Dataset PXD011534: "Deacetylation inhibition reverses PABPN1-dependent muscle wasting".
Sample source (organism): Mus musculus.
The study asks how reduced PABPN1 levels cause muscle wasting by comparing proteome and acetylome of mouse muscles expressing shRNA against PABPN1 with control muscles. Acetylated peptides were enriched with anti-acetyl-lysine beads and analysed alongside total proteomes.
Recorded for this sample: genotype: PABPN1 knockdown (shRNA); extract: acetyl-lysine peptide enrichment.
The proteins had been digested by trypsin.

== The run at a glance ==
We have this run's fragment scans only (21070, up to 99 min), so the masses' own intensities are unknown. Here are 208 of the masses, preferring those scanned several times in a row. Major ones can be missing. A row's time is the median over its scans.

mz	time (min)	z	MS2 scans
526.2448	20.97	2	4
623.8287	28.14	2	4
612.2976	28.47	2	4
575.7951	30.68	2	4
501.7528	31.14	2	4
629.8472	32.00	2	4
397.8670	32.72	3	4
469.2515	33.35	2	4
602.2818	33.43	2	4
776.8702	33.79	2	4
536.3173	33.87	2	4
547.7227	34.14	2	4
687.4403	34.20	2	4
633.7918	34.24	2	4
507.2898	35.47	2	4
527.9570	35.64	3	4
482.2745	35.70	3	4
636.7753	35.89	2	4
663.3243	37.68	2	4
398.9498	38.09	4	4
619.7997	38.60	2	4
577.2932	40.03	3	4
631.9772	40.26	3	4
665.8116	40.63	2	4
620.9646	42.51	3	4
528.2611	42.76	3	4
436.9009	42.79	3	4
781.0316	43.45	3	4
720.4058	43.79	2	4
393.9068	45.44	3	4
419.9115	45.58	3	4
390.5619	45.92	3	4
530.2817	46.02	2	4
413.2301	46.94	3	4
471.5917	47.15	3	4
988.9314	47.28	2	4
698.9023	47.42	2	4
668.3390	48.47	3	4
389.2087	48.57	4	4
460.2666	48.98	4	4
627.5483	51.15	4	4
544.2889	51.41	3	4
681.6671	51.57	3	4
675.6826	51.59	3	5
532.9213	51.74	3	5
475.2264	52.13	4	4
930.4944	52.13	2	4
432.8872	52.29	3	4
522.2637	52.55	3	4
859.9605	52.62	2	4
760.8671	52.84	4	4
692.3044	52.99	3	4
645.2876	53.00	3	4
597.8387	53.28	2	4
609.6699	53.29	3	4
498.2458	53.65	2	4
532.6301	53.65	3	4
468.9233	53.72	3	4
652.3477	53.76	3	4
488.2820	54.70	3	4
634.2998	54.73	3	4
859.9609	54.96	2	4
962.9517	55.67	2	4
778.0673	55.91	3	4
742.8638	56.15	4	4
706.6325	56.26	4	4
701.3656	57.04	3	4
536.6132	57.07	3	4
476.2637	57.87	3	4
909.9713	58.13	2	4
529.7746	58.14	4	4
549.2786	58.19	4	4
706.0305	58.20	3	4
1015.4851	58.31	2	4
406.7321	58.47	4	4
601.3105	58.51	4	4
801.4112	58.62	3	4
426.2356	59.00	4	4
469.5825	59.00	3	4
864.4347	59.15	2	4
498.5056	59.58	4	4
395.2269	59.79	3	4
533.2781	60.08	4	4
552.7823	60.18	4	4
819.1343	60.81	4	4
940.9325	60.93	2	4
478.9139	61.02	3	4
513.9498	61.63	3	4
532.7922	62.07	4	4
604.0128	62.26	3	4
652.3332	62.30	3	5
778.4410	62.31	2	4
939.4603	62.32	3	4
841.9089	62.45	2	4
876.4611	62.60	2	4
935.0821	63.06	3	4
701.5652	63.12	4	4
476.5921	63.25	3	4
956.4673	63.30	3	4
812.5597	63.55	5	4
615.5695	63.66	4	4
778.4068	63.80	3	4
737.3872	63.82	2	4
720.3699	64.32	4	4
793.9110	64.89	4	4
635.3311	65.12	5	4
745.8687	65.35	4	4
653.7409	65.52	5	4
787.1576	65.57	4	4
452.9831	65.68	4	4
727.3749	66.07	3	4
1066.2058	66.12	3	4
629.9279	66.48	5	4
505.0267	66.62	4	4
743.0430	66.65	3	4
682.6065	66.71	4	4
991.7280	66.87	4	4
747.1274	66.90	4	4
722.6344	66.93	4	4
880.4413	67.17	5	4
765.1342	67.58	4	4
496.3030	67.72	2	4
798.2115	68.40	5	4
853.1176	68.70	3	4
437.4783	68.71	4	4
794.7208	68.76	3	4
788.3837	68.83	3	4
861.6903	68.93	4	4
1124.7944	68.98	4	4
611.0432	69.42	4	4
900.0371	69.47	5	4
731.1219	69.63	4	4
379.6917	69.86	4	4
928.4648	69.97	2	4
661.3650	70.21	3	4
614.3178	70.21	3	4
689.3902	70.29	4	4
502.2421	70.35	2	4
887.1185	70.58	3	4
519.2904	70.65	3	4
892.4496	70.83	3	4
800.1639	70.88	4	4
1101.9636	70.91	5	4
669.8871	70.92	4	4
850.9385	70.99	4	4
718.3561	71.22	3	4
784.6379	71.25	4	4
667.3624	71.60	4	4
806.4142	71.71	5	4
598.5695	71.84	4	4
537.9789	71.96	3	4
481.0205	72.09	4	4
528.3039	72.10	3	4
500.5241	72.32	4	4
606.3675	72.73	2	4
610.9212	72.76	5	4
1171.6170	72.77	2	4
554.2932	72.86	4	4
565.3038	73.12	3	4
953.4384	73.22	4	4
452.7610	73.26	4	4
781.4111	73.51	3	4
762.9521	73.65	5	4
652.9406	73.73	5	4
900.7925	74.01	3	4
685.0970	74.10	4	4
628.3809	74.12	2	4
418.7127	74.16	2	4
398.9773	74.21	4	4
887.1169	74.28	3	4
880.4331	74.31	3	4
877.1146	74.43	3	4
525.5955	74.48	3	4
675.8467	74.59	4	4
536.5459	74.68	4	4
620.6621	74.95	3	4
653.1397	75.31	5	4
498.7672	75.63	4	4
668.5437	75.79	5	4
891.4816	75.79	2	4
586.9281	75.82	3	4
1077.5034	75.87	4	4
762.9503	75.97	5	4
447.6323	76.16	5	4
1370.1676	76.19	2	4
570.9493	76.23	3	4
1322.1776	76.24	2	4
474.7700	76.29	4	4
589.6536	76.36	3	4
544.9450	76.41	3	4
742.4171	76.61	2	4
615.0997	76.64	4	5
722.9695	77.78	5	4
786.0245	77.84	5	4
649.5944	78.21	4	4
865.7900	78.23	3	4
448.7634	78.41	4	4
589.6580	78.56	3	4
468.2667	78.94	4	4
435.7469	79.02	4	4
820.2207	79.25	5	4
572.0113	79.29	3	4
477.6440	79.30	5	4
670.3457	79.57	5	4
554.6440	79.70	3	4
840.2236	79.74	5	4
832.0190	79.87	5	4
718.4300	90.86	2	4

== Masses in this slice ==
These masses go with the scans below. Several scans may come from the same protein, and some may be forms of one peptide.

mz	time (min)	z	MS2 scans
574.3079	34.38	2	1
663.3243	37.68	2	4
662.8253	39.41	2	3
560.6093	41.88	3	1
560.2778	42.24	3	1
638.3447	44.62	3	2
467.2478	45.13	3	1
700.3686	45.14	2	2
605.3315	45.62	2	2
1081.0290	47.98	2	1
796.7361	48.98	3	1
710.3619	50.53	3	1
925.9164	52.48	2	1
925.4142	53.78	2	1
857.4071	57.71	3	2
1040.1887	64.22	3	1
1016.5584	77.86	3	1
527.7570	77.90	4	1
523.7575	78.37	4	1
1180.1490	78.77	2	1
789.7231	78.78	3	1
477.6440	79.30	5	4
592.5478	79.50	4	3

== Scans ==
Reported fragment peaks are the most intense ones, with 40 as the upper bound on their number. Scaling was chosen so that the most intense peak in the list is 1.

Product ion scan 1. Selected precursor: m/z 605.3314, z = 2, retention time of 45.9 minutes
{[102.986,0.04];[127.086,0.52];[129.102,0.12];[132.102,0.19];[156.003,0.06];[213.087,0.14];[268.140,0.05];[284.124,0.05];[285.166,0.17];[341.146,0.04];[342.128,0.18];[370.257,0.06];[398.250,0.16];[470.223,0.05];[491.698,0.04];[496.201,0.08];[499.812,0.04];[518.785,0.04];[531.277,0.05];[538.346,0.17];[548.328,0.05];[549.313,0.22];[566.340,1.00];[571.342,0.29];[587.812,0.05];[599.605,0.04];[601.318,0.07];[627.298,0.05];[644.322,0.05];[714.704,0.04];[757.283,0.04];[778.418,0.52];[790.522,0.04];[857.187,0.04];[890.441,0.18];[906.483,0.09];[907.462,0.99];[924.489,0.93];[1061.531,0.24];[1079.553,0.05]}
Peptide call: QRLPAPDEK(ac)I selected as M+1
Confidence in the match: secure
Other candidates: -
Ions assigned: y1 (132.10), b2 (285.17), b3 (398.25), b5 (566.34), b7 (778.42), b8 (907.46), y8-H2O (906.48), b2-NH3 (268.14), b5-H2O (548.33), b5-NH3 (549.31), b8-NH3 (890.44), a3 (370.26), a5 (538.35), int PD (213.09), int APD (284.12), int PDE (342.13)

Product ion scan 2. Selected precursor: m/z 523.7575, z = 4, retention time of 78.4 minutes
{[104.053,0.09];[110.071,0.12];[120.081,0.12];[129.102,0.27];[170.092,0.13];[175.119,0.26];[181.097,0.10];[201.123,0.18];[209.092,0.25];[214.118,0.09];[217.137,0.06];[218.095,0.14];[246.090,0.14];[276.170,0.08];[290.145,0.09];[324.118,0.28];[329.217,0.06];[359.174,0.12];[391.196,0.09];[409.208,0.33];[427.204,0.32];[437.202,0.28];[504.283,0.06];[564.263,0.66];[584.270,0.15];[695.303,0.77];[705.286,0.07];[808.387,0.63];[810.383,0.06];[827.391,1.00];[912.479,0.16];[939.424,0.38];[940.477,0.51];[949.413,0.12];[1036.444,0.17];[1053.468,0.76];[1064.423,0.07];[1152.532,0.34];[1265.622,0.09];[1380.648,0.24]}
Peptide call: (pyro)-QPDLFKDIVNMLMHHDR
Confidence in the match: secure
Other candidates: -
Ions assigned: y1 (175.12), y2 (290.15), y3 (427.20), y4 (564.26), y5 (695.30), y6 (808.39), y7 (939.42), y8 (1053.47), y9 (1152.53), y10 (1265.62), y11 (1380.65), b2 (209.09), b3 (324.12), b4 (437.20), b5 (584.27), b7 (827.39), b8 (940.48), y8-NH3 (1036.44), a2 (181.10), a4 (409.21), a8 (912.48), int VN (214.12), int NM-CO (218.10), int NM (246.09), int FK (276.17), int NML (359.17), int FKD (391.20), int DLFK (504.28), Imm-M (104.05), Imm-H (110.07), Imm-F (120.08)

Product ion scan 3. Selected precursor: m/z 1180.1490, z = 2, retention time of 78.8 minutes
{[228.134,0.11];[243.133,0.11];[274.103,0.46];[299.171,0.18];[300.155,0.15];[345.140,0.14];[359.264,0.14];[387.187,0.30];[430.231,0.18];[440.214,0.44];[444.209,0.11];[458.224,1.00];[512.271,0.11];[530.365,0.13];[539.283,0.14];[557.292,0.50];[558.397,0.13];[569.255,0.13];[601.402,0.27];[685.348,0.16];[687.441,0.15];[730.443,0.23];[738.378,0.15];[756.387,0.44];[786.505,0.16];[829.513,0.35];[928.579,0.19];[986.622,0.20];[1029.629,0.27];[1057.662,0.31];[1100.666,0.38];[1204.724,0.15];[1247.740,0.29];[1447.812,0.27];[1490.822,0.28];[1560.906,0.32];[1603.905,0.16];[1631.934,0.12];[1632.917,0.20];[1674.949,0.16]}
Peptide call: SGELAVQALDQFATVVEAK(carb)LVK
Confidence in the match: probable
Other candidates: -
Ions assigned: y3 (359.26), y4 (530.37), y5 (601.40), y6 (730.44), y7 (829.51), y8 (928.58), y9 (1029.63), y10 (1100.67), y11 (1247.74), y13 (1490.82), y14 (1603.91), y15 (1674.95), b3 (274.10), b4 (387.19), b5 (458.22), b6 (557.29), b7 (685.35), b8 (756.39), b5-H2O (440.21), b6-H2O (539.28), b8-H2O (738.38), a5 (430.23), int VQ (228.13), int EL (243.13), int AVQ (299.17), int GEL (300.16)

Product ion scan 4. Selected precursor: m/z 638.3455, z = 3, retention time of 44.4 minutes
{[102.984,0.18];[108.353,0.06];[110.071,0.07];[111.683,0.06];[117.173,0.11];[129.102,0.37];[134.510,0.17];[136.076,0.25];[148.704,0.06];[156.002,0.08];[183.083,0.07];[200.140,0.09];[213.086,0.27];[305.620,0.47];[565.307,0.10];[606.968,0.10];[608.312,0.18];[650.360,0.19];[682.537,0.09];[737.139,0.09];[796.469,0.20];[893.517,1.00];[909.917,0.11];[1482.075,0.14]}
Peptide call: no peptide assigned

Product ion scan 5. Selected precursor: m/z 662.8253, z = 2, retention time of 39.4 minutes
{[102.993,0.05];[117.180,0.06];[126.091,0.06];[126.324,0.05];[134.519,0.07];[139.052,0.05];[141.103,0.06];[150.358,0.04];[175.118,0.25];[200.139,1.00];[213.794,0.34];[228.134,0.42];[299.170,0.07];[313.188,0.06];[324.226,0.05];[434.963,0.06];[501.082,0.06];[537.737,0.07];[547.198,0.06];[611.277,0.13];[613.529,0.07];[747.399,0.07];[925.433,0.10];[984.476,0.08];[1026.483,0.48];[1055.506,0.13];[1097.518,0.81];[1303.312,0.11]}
Peptide call: NIATSGK(ac)FSSDR
Confidence in the match: probable
Other candidates: -
Ions assigned: y1 (175.12), y5 (611.28), y8 (925.43), y9 (1026.48), y10 (1097.52), b2 (228.13), b3 (299.17), a2 (200.14), Imm-K(ac)-NH3 (126.09)

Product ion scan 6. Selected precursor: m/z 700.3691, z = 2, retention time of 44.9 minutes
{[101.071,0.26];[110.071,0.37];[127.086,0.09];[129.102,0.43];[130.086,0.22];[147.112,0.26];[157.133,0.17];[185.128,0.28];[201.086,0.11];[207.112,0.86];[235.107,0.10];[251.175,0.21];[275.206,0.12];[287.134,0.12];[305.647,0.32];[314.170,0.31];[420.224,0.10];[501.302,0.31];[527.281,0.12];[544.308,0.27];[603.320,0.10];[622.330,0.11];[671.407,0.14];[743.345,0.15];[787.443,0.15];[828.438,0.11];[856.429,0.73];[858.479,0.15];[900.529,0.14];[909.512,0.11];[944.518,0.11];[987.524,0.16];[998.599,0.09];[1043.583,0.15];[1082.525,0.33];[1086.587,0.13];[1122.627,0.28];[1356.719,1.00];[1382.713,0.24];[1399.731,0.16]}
Peptide call: (ac)-SFGGVTHGLPEKK selected as M+1
Confidence in the match: uncertain
Other candidates: -
Ions assigned: y1 (147.11), y2 (275.21), y4 (501.30), y6 (671.41), y8 (909.51), y11 (1122.63), y1-H2O (129.10), y1-NH3 (130.09), Imm-H (110.07)

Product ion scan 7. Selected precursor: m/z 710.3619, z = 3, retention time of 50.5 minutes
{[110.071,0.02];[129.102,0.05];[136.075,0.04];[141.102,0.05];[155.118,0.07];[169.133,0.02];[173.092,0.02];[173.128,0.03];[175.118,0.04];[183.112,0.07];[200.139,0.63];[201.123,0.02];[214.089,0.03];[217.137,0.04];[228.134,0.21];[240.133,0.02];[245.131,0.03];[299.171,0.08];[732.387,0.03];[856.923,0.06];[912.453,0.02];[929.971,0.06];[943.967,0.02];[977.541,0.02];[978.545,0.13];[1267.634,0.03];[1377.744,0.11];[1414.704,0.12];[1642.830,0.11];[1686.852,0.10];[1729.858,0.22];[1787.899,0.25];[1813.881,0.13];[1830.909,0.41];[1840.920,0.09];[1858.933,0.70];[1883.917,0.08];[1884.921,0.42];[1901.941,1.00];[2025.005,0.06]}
Against scan 5, this peptide measures about 804.43 Da heavier. The peaks in common include scan 5's b2, b3 and y1. Moved by the same mass: that scan's y8 to 1729.86 (y15 here), y9 to 1830.91 (y16 here), y10 to 1901.94 (y17 here).
Peptide call: NIATSGK(carb)FSSDRTIAQYAR
Confidence in the match: uncertain
Other candidates: -
Ions assigned: y1 (175.12), y8 (978.55), y11 (1267.63), y12 (1414.70), y14 (1642.83), y15 (1729.86), y16 (1830.91), y17 (1901.94), b2 (228.13), b3 (299.17), b17 (1883.92), y15-NH3++ (856.92), y16-NH3 (1813.88), y17-NH3 (1884.92), a2 (200.14), int AT (173.09), Imm-Y (136.08)

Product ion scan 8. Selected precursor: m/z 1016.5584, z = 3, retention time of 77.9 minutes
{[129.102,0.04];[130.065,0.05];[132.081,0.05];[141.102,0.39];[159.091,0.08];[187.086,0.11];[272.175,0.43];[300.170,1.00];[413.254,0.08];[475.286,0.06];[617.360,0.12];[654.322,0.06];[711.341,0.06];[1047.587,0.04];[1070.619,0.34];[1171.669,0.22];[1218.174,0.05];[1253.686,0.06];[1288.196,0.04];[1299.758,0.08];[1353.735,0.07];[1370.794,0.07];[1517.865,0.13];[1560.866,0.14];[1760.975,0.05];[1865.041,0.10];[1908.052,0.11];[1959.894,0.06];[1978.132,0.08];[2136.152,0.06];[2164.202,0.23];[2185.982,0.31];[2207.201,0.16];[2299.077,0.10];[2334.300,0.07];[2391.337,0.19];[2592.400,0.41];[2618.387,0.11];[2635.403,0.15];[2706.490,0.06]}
Peptide call: no reliable match

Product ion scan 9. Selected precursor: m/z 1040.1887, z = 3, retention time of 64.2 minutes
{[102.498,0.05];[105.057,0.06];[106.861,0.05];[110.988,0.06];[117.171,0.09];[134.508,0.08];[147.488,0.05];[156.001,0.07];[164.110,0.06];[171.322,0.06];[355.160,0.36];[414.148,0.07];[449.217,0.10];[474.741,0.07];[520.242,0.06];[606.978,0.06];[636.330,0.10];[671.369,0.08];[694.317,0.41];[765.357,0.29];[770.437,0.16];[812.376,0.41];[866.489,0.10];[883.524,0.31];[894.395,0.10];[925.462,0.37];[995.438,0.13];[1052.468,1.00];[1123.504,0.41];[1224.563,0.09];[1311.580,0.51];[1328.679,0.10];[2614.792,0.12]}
Peptide call: VSLAEK(carb)VIPAADLSEQISTAGTEASGTGNMK
Confidence in the match: uncertain
Other candidates: -
Ions assigned: y4 (449.22), y7 (694.32), y8 (765.36), y9 (894.40), y10 (995.44), y11 (1052.47), y12 (1123.50), y13 (1224.56), y14 (1311.58), b6 (671.37), b7 (770.44), b8 (883.52), b8-NH3 (866.49), int PAAD (355.16)

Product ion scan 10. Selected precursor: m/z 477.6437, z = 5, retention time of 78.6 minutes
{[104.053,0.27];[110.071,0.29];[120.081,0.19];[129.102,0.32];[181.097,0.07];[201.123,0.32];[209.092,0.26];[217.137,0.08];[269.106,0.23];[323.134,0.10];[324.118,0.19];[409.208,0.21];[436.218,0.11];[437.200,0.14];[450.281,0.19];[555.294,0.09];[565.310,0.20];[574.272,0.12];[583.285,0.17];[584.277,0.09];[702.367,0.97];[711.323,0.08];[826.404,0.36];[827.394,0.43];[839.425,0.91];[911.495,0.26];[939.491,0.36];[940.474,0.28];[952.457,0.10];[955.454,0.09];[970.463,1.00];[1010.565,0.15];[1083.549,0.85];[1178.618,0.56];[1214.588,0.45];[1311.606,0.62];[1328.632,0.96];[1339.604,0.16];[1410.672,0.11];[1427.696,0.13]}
Peptide call: QPDLFKDIVNMLMHHDRFK
Confidence in the match: secure
Other candidates: -
Ions assigned: y3 (450.28), y4 (565.31), y5 (702.37), y6 (839.43), y7 (970.46), y8 (1083.55), y9 (1214.59), y10 (1328.63), y11 (1427.70), y1-H2O (129.10), y7-H2O (952.46), y10-NH3 (1311.61), y11-NH3 (1410.67), b2-NH3 (209.09), b3-H2O (323.13), b3-NH3 (324.12), b4-H2O (436.22), b4-NH3 (437.20), b5-H2O (583.29), b7-H2O (826.40), b7-NH3 (827.39), b8-H2O (939.49), b8-NH3 (940.47), int MH (269.11), Imm-M (104.05), Imm-H (110.07), Imm-F (120.08)

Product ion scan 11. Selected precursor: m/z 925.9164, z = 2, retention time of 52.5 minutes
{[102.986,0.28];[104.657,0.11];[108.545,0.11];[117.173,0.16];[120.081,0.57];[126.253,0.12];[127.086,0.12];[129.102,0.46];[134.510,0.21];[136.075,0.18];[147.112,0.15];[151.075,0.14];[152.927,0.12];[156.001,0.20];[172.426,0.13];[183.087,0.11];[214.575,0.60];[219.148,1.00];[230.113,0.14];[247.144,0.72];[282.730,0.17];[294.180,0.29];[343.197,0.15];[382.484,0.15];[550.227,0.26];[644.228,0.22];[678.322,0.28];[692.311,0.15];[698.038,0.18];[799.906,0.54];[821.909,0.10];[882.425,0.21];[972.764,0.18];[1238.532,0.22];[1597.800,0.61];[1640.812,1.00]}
Peptide call: VFADYEEYIK(ac)C(cam)QDK selected as M+1
Confidence in the match: uncertain
Other candidates: -
Ions assigned: y1 (147.11), y4 (550.23), b2 (247.14), y1-H2O (129.10), a2 (219.15), Imm-F (120.08), Imm-Y (136.08)

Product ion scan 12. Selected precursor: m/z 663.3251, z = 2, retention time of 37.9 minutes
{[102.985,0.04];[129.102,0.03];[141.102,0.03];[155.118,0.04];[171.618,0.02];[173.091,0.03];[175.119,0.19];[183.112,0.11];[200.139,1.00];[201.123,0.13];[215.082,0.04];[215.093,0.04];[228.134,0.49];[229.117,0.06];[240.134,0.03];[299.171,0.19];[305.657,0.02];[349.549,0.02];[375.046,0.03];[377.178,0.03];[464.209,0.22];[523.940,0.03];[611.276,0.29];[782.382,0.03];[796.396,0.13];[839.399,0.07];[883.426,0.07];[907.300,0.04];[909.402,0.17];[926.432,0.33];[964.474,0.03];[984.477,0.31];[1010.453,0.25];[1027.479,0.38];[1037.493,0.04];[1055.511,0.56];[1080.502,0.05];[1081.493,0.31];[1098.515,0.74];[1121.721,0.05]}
Compared with scan 5, the neutral mass is about 1.00 Da heavier. The peaks in common include that scan's b2, b3, y1 and y5. Shifted by that mass: that scan's y8 to 926.43, y9 to 1027.48, y10 to 1098.52.
Peptide call: NIATSGK(carb)FSSDR
Confidence in the match: probable
Other candidates: -
Ions assigned: y1 (175.12), y3 (377.18), y4 (464.21), y5 (611.28), y6 (782.38), y7 (839.40), y8 (926.43), y9 (1027.48), y10 (1098.52), b2 (228.13), b3 (299.17), y8-NH3 (909.40), y9-NH3 (1010.45), y10-H2O (1080.50), y10-NH3 (1081.49), a2 (200.14), int AT (173.09)

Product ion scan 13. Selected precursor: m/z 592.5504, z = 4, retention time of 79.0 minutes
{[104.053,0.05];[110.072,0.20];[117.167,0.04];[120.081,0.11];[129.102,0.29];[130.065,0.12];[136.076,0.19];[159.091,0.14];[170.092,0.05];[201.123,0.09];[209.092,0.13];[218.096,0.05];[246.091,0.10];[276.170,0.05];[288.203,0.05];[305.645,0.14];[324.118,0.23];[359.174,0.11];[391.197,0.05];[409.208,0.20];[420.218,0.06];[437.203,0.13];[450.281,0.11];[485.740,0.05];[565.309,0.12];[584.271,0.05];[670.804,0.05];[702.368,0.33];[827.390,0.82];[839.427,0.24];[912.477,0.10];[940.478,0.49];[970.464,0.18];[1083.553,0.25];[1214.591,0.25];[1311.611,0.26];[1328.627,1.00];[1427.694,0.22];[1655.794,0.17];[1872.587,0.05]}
Compared with scan 10, the neutral mass is about 17.01 Da lighter. The peaks in common include that scan's y4, y5, y6, y7, y8, y9, y10 and y11.
Peptide call: (pyro)-QPDLFKDIVNMLMHHDRFK
Confidence in the match: secure
Other candidates: -
Ions assigned: y3 (450.28), y4 (565.31), y5 (702.37), y6 (839.43), y6++ (420.22), y7 (970.46), y7++ (485.74), y8 (1083.55), y9 (1214.59), y10 (1328.63), y11 (1427.69), b2 (209.09), b3 (324.12), b4 (437.20), b5 (584.27), b7 (827.39), b8 (940.48), y1-H2O (129.10), y2-H2O (276.17), y10-NH3 (1311.61), a4 (409.21), a8 (912.48), int NM-CO (218.10), int NM (246.09), int NML (359.17), int FKD (391.20), Imm-M (104.05), Imm-H (110.07), Imm-F (120.08)

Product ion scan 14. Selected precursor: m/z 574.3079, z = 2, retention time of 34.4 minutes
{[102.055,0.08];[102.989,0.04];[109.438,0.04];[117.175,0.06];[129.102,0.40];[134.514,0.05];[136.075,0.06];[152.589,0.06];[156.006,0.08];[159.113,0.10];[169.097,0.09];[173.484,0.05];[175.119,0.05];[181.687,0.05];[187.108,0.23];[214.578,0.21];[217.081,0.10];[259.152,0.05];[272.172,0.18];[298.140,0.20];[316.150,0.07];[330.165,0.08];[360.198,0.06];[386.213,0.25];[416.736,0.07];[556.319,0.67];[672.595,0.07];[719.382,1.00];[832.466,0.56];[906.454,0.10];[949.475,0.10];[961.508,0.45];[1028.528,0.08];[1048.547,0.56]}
Peptide call: VSELYK(ac)NPR
Confidence in the match: secure
Other candidates: -
Ions assigned: y1 (175.12), y2 (272.17), y3 (386.21), y4 (556.32), y5 (719.38), y5++ (360.20), y6 (832.47), y6++ (416.74), y7 (961.51), y8 (1048.55), b2 (187.11), b3 (316.15), b2-H2O (169.10), b3-H2O (298.14), a2 (159.11), int SE (217.08), int SEL (330.17), Imm-E (102.06), Imm-Y (136.08)

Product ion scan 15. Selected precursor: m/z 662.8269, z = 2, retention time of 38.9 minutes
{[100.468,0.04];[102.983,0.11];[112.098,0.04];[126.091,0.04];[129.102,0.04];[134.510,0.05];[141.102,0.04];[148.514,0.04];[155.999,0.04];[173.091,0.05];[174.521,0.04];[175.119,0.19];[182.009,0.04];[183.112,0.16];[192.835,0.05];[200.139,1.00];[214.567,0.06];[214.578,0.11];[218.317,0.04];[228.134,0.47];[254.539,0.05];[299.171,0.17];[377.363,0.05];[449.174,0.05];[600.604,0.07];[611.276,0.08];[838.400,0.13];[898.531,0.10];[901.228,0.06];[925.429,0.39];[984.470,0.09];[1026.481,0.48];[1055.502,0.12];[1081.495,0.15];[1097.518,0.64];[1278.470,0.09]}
The same precursor as scan 5 and at about the same time. The peaks in common include scan 5's b2, b3, y1, y5, y8, y9 and y10.
Peptide call: NIATSGK(ac)FSSDR
Confidence in the match: secure
Other candidates: -
Ions assigned: y1 (175.12), y5 (611.28), y7 (838.40), y8 (925.43), y9 (1026.48), y10 (1097.52), b2 (228.13), b3 (299.17), a2 (200.14), int AT (173.09), Imm-K(ac)-NH3 (126.09)

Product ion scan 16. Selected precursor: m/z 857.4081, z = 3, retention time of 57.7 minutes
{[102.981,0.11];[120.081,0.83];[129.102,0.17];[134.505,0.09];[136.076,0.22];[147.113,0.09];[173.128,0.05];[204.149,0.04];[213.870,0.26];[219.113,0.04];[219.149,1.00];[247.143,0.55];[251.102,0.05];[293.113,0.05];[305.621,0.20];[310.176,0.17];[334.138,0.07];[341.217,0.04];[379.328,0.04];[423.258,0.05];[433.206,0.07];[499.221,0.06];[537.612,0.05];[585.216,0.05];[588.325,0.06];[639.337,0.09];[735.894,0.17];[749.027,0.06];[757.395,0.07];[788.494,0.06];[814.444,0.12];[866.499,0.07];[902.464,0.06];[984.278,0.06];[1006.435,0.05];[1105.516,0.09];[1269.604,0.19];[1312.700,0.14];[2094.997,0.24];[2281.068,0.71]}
Peptide call: VFADYEEYIK(ac)C(cam)QDKVSELYK selected as M+1
Confidence in the match: probable
Other candidates: -
Ions assigned: y1 (147.11), y2 (310.18), y3 (423.26), y5 (639.34), y7 (866.50), y10 (1269.60), b2 (247.14), b4 (433.21), y1-H2O (129.10), a2 (219.15), int FA (219.11), int YE (293.11), int FAD (334.14), int YEEY (585.22), Imm-F (120.08), Imm-Y (136.08)

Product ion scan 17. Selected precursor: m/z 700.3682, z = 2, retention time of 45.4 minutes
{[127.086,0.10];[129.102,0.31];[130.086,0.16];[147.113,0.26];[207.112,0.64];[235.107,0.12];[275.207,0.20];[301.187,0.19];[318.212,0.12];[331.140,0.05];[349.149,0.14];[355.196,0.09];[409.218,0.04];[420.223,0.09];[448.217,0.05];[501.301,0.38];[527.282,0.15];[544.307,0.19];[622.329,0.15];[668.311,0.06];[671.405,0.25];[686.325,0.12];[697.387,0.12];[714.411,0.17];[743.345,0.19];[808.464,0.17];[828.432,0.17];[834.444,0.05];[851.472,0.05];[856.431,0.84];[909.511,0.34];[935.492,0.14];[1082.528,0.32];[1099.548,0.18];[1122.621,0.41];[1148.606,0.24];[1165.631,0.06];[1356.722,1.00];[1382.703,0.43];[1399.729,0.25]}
Peptide call: SFGGVTHGLPEK(carb)K
Confidence in the match: probable
Other candidates: -
Ions assigned: y1 (147.11), y2 (318.21), y4 (544.31), y6 (714.41), y7 (851.47), y11 (1165.63), b2 (235.11), b4 (349.15), b5 (448.22), b7 (686.33), b8 (743.35), b9 (856.43), b11 (1082.53), y1-H2O (129.10), y1-NH3 (130.09), y2-NH3 (301.19), y4-NH3 (527.28), y6-NH3 (697.39), y7-NH3 (834.44), y8-NH3 (935.49), y11-NH3 (1148.61), b4-H2O (331.14), b7-H2O (668.31), a2 (207.11), a5 (420.22), a9 (828.43), precursor (1399.73), int THGL (409.22)

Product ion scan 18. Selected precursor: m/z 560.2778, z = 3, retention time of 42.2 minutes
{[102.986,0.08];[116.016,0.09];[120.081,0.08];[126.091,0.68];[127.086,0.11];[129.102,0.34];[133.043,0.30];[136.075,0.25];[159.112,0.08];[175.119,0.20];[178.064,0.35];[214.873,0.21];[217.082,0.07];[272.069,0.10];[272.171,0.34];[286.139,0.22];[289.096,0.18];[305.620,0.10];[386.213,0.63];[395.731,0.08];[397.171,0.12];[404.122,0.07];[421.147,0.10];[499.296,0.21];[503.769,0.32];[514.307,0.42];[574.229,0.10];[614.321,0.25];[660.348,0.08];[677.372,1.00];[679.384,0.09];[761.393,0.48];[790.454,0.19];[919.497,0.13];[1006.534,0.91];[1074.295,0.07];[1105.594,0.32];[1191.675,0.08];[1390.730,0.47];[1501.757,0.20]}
Against scan 14, this peptide measures about 531.21 Da heavier. Shared peaks include that scan's y1, y2 and y3.
Peptide call: C(cam)QDK(ac)VSELYKNPR
Confidence in the match: secure
Other candidates: -
Ions assigned: y1 (175.12), y2 (272.17), y3 (386.21), y4 (514.31), y5 (677.37), y6 (790.45), y6++ (395.73), y7 (919.50), y8 (1006.53), y8++ (503.77), y9 (1105.59), y11 (1390.73), b2 (289.10), b3 (404.12), b4 (574.23), y5-NH3 (660.35), y12-NH3 (1501.76), b2-NH3 (272.07), a1 (133.04), int SE (217.08), int DK(ac) (286.14), Imm-K(ac)-NH3 (126.09), Imm-Y (136.08)

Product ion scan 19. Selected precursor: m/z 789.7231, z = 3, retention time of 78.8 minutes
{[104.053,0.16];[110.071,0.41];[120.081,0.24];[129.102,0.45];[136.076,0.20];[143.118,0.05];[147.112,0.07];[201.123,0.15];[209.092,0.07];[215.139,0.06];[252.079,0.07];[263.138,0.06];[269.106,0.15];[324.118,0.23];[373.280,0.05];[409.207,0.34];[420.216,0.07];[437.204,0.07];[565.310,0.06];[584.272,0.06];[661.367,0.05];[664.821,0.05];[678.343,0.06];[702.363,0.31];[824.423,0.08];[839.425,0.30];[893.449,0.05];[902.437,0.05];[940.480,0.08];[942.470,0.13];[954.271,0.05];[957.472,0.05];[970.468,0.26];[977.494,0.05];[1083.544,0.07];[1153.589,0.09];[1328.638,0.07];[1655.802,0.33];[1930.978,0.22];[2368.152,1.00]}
Same neutral mass as scan 13, at another charge and at about the same time. Recurring here: that scan's b8, y4, y5, y6, y6++, y7, y8 and y10.
Peptide call: (pyro)-QPDLFKDIVNMLMHHDRFK
Confidence in the match: probable
Other candidates: -
Ions assigned: y1 (147.11), y4 (565.31), y5 (702.36), y6 (839.43), y6++ (420.22), y7 (970.47), y8 (1083.54), y10 (1328.64), y10++ (664.82), y13 (1655.80), y15 (1930.98), b2 (209.09), b3 (324.12), b4 (437.20), b5 (584.27), b8 (940.48), b10 (1153.59), y1-H2O (129.10), y15-NH3++ (957.47), a4 (409.21), int MH (269.11), Imm-M (104.05), Imm-H (110.07), Imm-F (120.08)

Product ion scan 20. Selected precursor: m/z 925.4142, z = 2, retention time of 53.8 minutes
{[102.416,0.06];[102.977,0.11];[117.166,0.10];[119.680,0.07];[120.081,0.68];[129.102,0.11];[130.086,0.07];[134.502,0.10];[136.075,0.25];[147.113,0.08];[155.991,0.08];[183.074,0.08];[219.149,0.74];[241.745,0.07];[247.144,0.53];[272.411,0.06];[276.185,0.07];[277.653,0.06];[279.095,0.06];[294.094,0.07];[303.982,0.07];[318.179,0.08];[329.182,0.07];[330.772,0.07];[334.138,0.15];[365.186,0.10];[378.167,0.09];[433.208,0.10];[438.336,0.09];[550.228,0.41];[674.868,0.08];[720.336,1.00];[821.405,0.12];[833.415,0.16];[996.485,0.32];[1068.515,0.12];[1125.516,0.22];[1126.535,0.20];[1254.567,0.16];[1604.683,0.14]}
Peptide call: VFADYEEYIK(ac)C(cam)QDK
Confidence in the match: secure
Other candidates: -
Ions assigned: y1 (147.11), y4 (550.23), y5 (720.34), y6 (833.42), y7 (996.49), y8 (1125.52), y9 (1254.57), b2 (247.14), b3 (318.18), b4 (433.21), y1-H2O (129.10), y1-NH3 (130.09), a2 (219.15), int DY (279.10), int FAD (334.14), Imm-F (120.08), Imm-Y (136.08)

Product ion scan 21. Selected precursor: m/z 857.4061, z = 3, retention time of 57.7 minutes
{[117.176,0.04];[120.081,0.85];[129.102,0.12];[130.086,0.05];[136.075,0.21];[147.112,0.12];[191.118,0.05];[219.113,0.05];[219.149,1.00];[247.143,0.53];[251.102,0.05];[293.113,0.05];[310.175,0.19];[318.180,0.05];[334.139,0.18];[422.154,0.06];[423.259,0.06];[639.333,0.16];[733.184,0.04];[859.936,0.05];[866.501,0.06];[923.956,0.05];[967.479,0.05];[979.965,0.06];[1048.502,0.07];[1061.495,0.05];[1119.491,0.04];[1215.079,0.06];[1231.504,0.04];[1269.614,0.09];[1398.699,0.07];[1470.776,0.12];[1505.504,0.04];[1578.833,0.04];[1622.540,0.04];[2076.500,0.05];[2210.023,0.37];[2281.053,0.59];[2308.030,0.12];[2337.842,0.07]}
Peptide call: VFADYEEYIK(ac)C(cam)QDKVSELYK selected as M+1
Confidence in the match: probable
Other candidates: -
Ions assigned: y1 (147.11), y2 (310.18), y3 (423.26), y5 (639.33), y7 (866.50), y10 (1269.61), b2 (247.14), b3 (318.18), y1-H2O (129.10), y1-NH3 (130.09), a2 (219.15), int FA-CO (191.12), int FA (219.11), int YE (293.11), int FAD (334.14), int YEE (422.15), Imm-F (120.08), Imm-Y (136.08)

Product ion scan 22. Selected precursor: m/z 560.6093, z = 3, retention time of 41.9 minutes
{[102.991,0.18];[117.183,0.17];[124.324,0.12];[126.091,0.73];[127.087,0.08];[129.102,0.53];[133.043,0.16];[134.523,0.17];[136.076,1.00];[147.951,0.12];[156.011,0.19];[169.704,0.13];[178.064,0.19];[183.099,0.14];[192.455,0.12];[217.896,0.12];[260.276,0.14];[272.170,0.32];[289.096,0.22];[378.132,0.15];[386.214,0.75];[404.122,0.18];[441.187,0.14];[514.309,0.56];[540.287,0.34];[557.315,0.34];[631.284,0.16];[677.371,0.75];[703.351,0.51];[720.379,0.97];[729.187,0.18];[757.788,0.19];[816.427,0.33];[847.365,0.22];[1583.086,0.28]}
Peptide call: C(cam)QDK(ac)VSELYKNPR selected as M+1
Confidence in the match: probable
Other candidates: -
Ions assigned: y2 (272.17), y3 (386.21), y4 (514.31), y5 (677.37), b2 (289.10), b3 (404.12), a1 (133.04), Imm-K(ac)-NH3 (126.09), Imm-Y (136.08)

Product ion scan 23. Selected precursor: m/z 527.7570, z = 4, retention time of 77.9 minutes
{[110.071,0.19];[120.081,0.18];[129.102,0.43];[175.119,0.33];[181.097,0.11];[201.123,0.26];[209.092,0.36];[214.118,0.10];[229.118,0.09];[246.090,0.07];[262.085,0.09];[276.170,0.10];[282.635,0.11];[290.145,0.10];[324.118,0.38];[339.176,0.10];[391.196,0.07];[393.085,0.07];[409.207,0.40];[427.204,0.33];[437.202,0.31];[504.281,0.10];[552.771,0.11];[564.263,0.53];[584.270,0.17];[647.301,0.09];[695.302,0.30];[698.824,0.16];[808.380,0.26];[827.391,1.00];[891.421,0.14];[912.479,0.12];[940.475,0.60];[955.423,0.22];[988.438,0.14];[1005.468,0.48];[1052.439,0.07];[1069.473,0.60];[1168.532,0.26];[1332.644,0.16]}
Compared with scan 2, the neutral mass is about 16.00 Da heavier. Recurring here: scan 2's b7, b8, y1, y2, y3, y4, y5 and y6. Shifted by that mass: that scan's y7 to 955.42, y8 to 1069.47, y9 to 1168.53.
Peptide call: (pyro)-QPDLFKDIVNM(ox)LMHHDR
Confidence in the match: secure
Other candidates: -
Ions assigned: y1 (175.12), y2 (290.15), y3 (427.20), y4 (564.26), y4++ (282.64), y5 (695.30), y6 (808.38), y7 (955.42), y8 (1069.47), y9 (1168.53), y11++ (698.82), b2 (209.09), b3 (324.12), b4 (437.20), b5 (584.27), b7 (827.39), b8 (940.48), y7-CH4SO (891.42), y8-CH4SO (1005.47), y8-NH3 (1052.44), y11-CH4SO (1332.64), a2 (181.10), a4 (409.21), a8 (912.48), int DL-CO (201.12), int VN (214.12), int DL (229.12), int NM(ox) (262.09), int FK (276.17), int FKD (391.20), int DLFK (504.28), Imm-H (110.07), Imm-F (120.08)

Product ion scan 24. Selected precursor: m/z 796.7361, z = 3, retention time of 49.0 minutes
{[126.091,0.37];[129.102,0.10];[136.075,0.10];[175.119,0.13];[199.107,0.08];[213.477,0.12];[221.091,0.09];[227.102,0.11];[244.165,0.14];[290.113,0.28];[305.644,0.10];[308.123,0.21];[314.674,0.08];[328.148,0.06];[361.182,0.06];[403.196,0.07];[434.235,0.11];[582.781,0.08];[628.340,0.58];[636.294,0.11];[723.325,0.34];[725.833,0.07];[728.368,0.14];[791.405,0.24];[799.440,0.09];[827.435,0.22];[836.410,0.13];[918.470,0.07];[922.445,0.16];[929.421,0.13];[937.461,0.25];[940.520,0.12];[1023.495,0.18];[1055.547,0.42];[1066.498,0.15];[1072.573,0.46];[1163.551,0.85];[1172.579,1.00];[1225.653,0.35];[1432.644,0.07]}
Peptide call: AREATQAVLDK(ac)PETLSSDASTR
Confidence in the match: secure
Other candidates: -
Ions assigned: y1 (175.12), y4 (434.24), y6 (636.29), y7 (723.33), y8 (836.41), y9 (937.46), y10 (1066.50), y11 (1163.55), b7 (728.37), b8 (827.44), b9 (940.52), b10 (1055.55), b11 (1225.65), a8 (799.44), int PET (328.15), Imm-K(ac)-NH3 (126.09)

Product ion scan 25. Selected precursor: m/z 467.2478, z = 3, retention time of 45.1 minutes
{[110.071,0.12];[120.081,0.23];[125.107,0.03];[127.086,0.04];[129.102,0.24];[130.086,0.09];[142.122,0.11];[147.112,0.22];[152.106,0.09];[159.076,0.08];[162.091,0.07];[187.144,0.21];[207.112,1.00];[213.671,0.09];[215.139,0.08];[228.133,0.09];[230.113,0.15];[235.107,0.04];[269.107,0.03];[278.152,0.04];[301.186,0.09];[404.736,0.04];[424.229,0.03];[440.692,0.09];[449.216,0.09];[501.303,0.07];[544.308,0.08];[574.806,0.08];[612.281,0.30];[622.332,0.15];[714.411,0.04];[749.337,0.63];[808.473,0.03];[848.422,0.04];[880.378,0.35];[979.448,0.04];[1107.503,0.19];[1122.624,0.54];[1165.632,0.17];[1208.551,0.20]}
Peptide call: SFGGVTHGLPEK(carb)K
Confidence in the match: uncertain
Other candidates: -
Ions assigned: y1 (147.11), y4 (544.31), y6 (714.41), y11 (1165.63), b2 (235.11), y1-H2O (129.10), y1-NH3 (130.09), y2-NH3 (301.19), y11-NH3++ (574.81), a2 (207.11), Imm-H (110.07), Imm-F (120.08)

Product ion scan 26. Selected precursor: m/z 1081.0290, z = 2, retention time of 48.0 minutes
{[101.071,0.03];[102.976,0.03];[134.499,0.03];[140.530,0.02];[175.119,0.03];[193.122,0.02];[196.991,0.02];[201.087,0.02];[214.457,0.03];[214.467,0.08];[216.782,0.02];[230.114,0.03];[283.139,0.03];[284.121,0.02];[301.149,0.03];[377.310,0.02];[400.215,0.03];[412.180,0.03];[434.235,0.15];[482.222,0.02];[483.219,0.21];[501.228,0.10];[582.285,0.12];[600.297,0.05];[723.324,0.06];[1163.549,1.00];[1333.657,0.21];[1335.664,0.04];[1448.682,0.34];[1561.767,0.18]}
Against scan 24, this peptide measures about 227.14 Da lighter. Shared peaks include that scan's y1, y4, y7 and y11. Moved by the same mass: that scan's b7 to 501.23 (b5 here), b8 to 600.30 (b6 here).
Peptide call: EATQAVLDK(ac)PETLSSDASTR
Confidence in the match: probable
Other candidates: -
Ions assigned: y1 (175.12), y4 (434.24), y7 (723.32), y11 (1163.55), y11++ (582.29), y12 (1333.66), y13 (1448.68), y14 (1561.77), b2 (201.09), b5 (501.23), b6 (600.30), b3-H2O (284.12), b4-H2O (412.18), b5-H2O (483.22), int TQ (230.11), int ATQ-H2O (283.14), int ATQ (301.15), Imm-Q (101.07)

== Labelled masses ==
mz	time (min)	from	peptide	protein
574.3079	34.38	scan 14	VSELYK(ac)NPR	Pygm
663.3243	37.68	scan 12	NIATSGK(carb)FSSDR	Pygm
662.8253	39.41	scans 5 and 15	NIATSGK(ac)FSSDR	Pygm
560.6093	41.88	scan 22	C(cam)QDK(ac)VSELYKNPR selected as M+1	Pygm
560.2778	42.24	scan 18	C(cam)QDK(ac)VSELYKNPR	Pygm
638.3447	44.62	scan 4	unlabelled	-
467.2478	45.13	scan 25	SFGGVTHGLPEK(carb)K (only a guess)	Acadvl, if the peptide is right
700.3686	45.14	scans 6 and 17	SFGGVTHGLPEK(carb)K	Acadvl
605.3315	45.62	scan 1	QRLPAPDEK(ac)I selected as M+1	Pygm
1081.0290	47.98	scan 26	EATQAVLDK(ac)PETLSSDASTR	Acadvl
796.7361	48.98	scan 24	AREATQAVLDK(ac)PETLSSDASTR	Acadvl
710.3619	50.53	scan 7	NIATSGK(carb)FSSDRTIAQYAR (uncertain)	Pygm, if the peptide is right
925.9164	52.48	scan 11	VFADYEEYIK(ac)C(cam)QDK selected as M+1 (uncertain)	Pygm, if the peptide is right
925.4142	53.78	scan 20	VFADYEEYIK(ac)C(cam)QDK	Pygm
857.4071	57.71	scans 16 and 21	VFADYEEYIK(ac)C(cam)QDKVSELYK selected as M+1	Pygm
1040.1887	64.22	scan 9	VSLAEK(carb)VIPAADLSEQISTAGTEASGTGNMK (only a guess)	Pygm, if the peptide is right
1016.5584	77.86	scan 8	unlabelled	-
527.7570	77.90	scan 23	(pyro)-QPDLFKDIVNM(ox)LMHHDR	Pygm
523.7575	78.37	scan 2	(pyro)-QPDLFKDIVNMLMHHDR	Pygm
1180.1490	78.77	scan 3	SGELAVQALDQFATVVEAK(carb)LVK	Acadvl
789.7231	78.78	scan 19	(pyro)-QPDLFKDIVNMLMHHDRFK	Pygm
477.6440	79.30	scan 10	QPDLFKDIVNMLMHHDRFK	Pygm
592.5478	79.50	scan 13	(pyro)-QPDLFKDIVNMLMHHDRFK	Pygm

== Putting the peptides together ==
- Scans 1, 2, 5, 10, 12, 13, 14, 15, 16, 18, 19, 20, 21, 22 and 23: 8 peptides of Glycogen phosphorylase, muscle form (Pygm, Q9WUB3). These scans cover residues 755-796, 805-816 and 833-842 of its 842 residues. Scans 7, 9 and 11 may belong here too.
- Scans 3, 17, 24 and 26: 4 peptides of Very long-chain specific acyl-CoA dehydrogenase, mitochondrial (Acadvl, P50544). These scans cover residues 42-63, 288-300 and 533-554 of its 656 residues. Scans 6 and 25 may belong here too.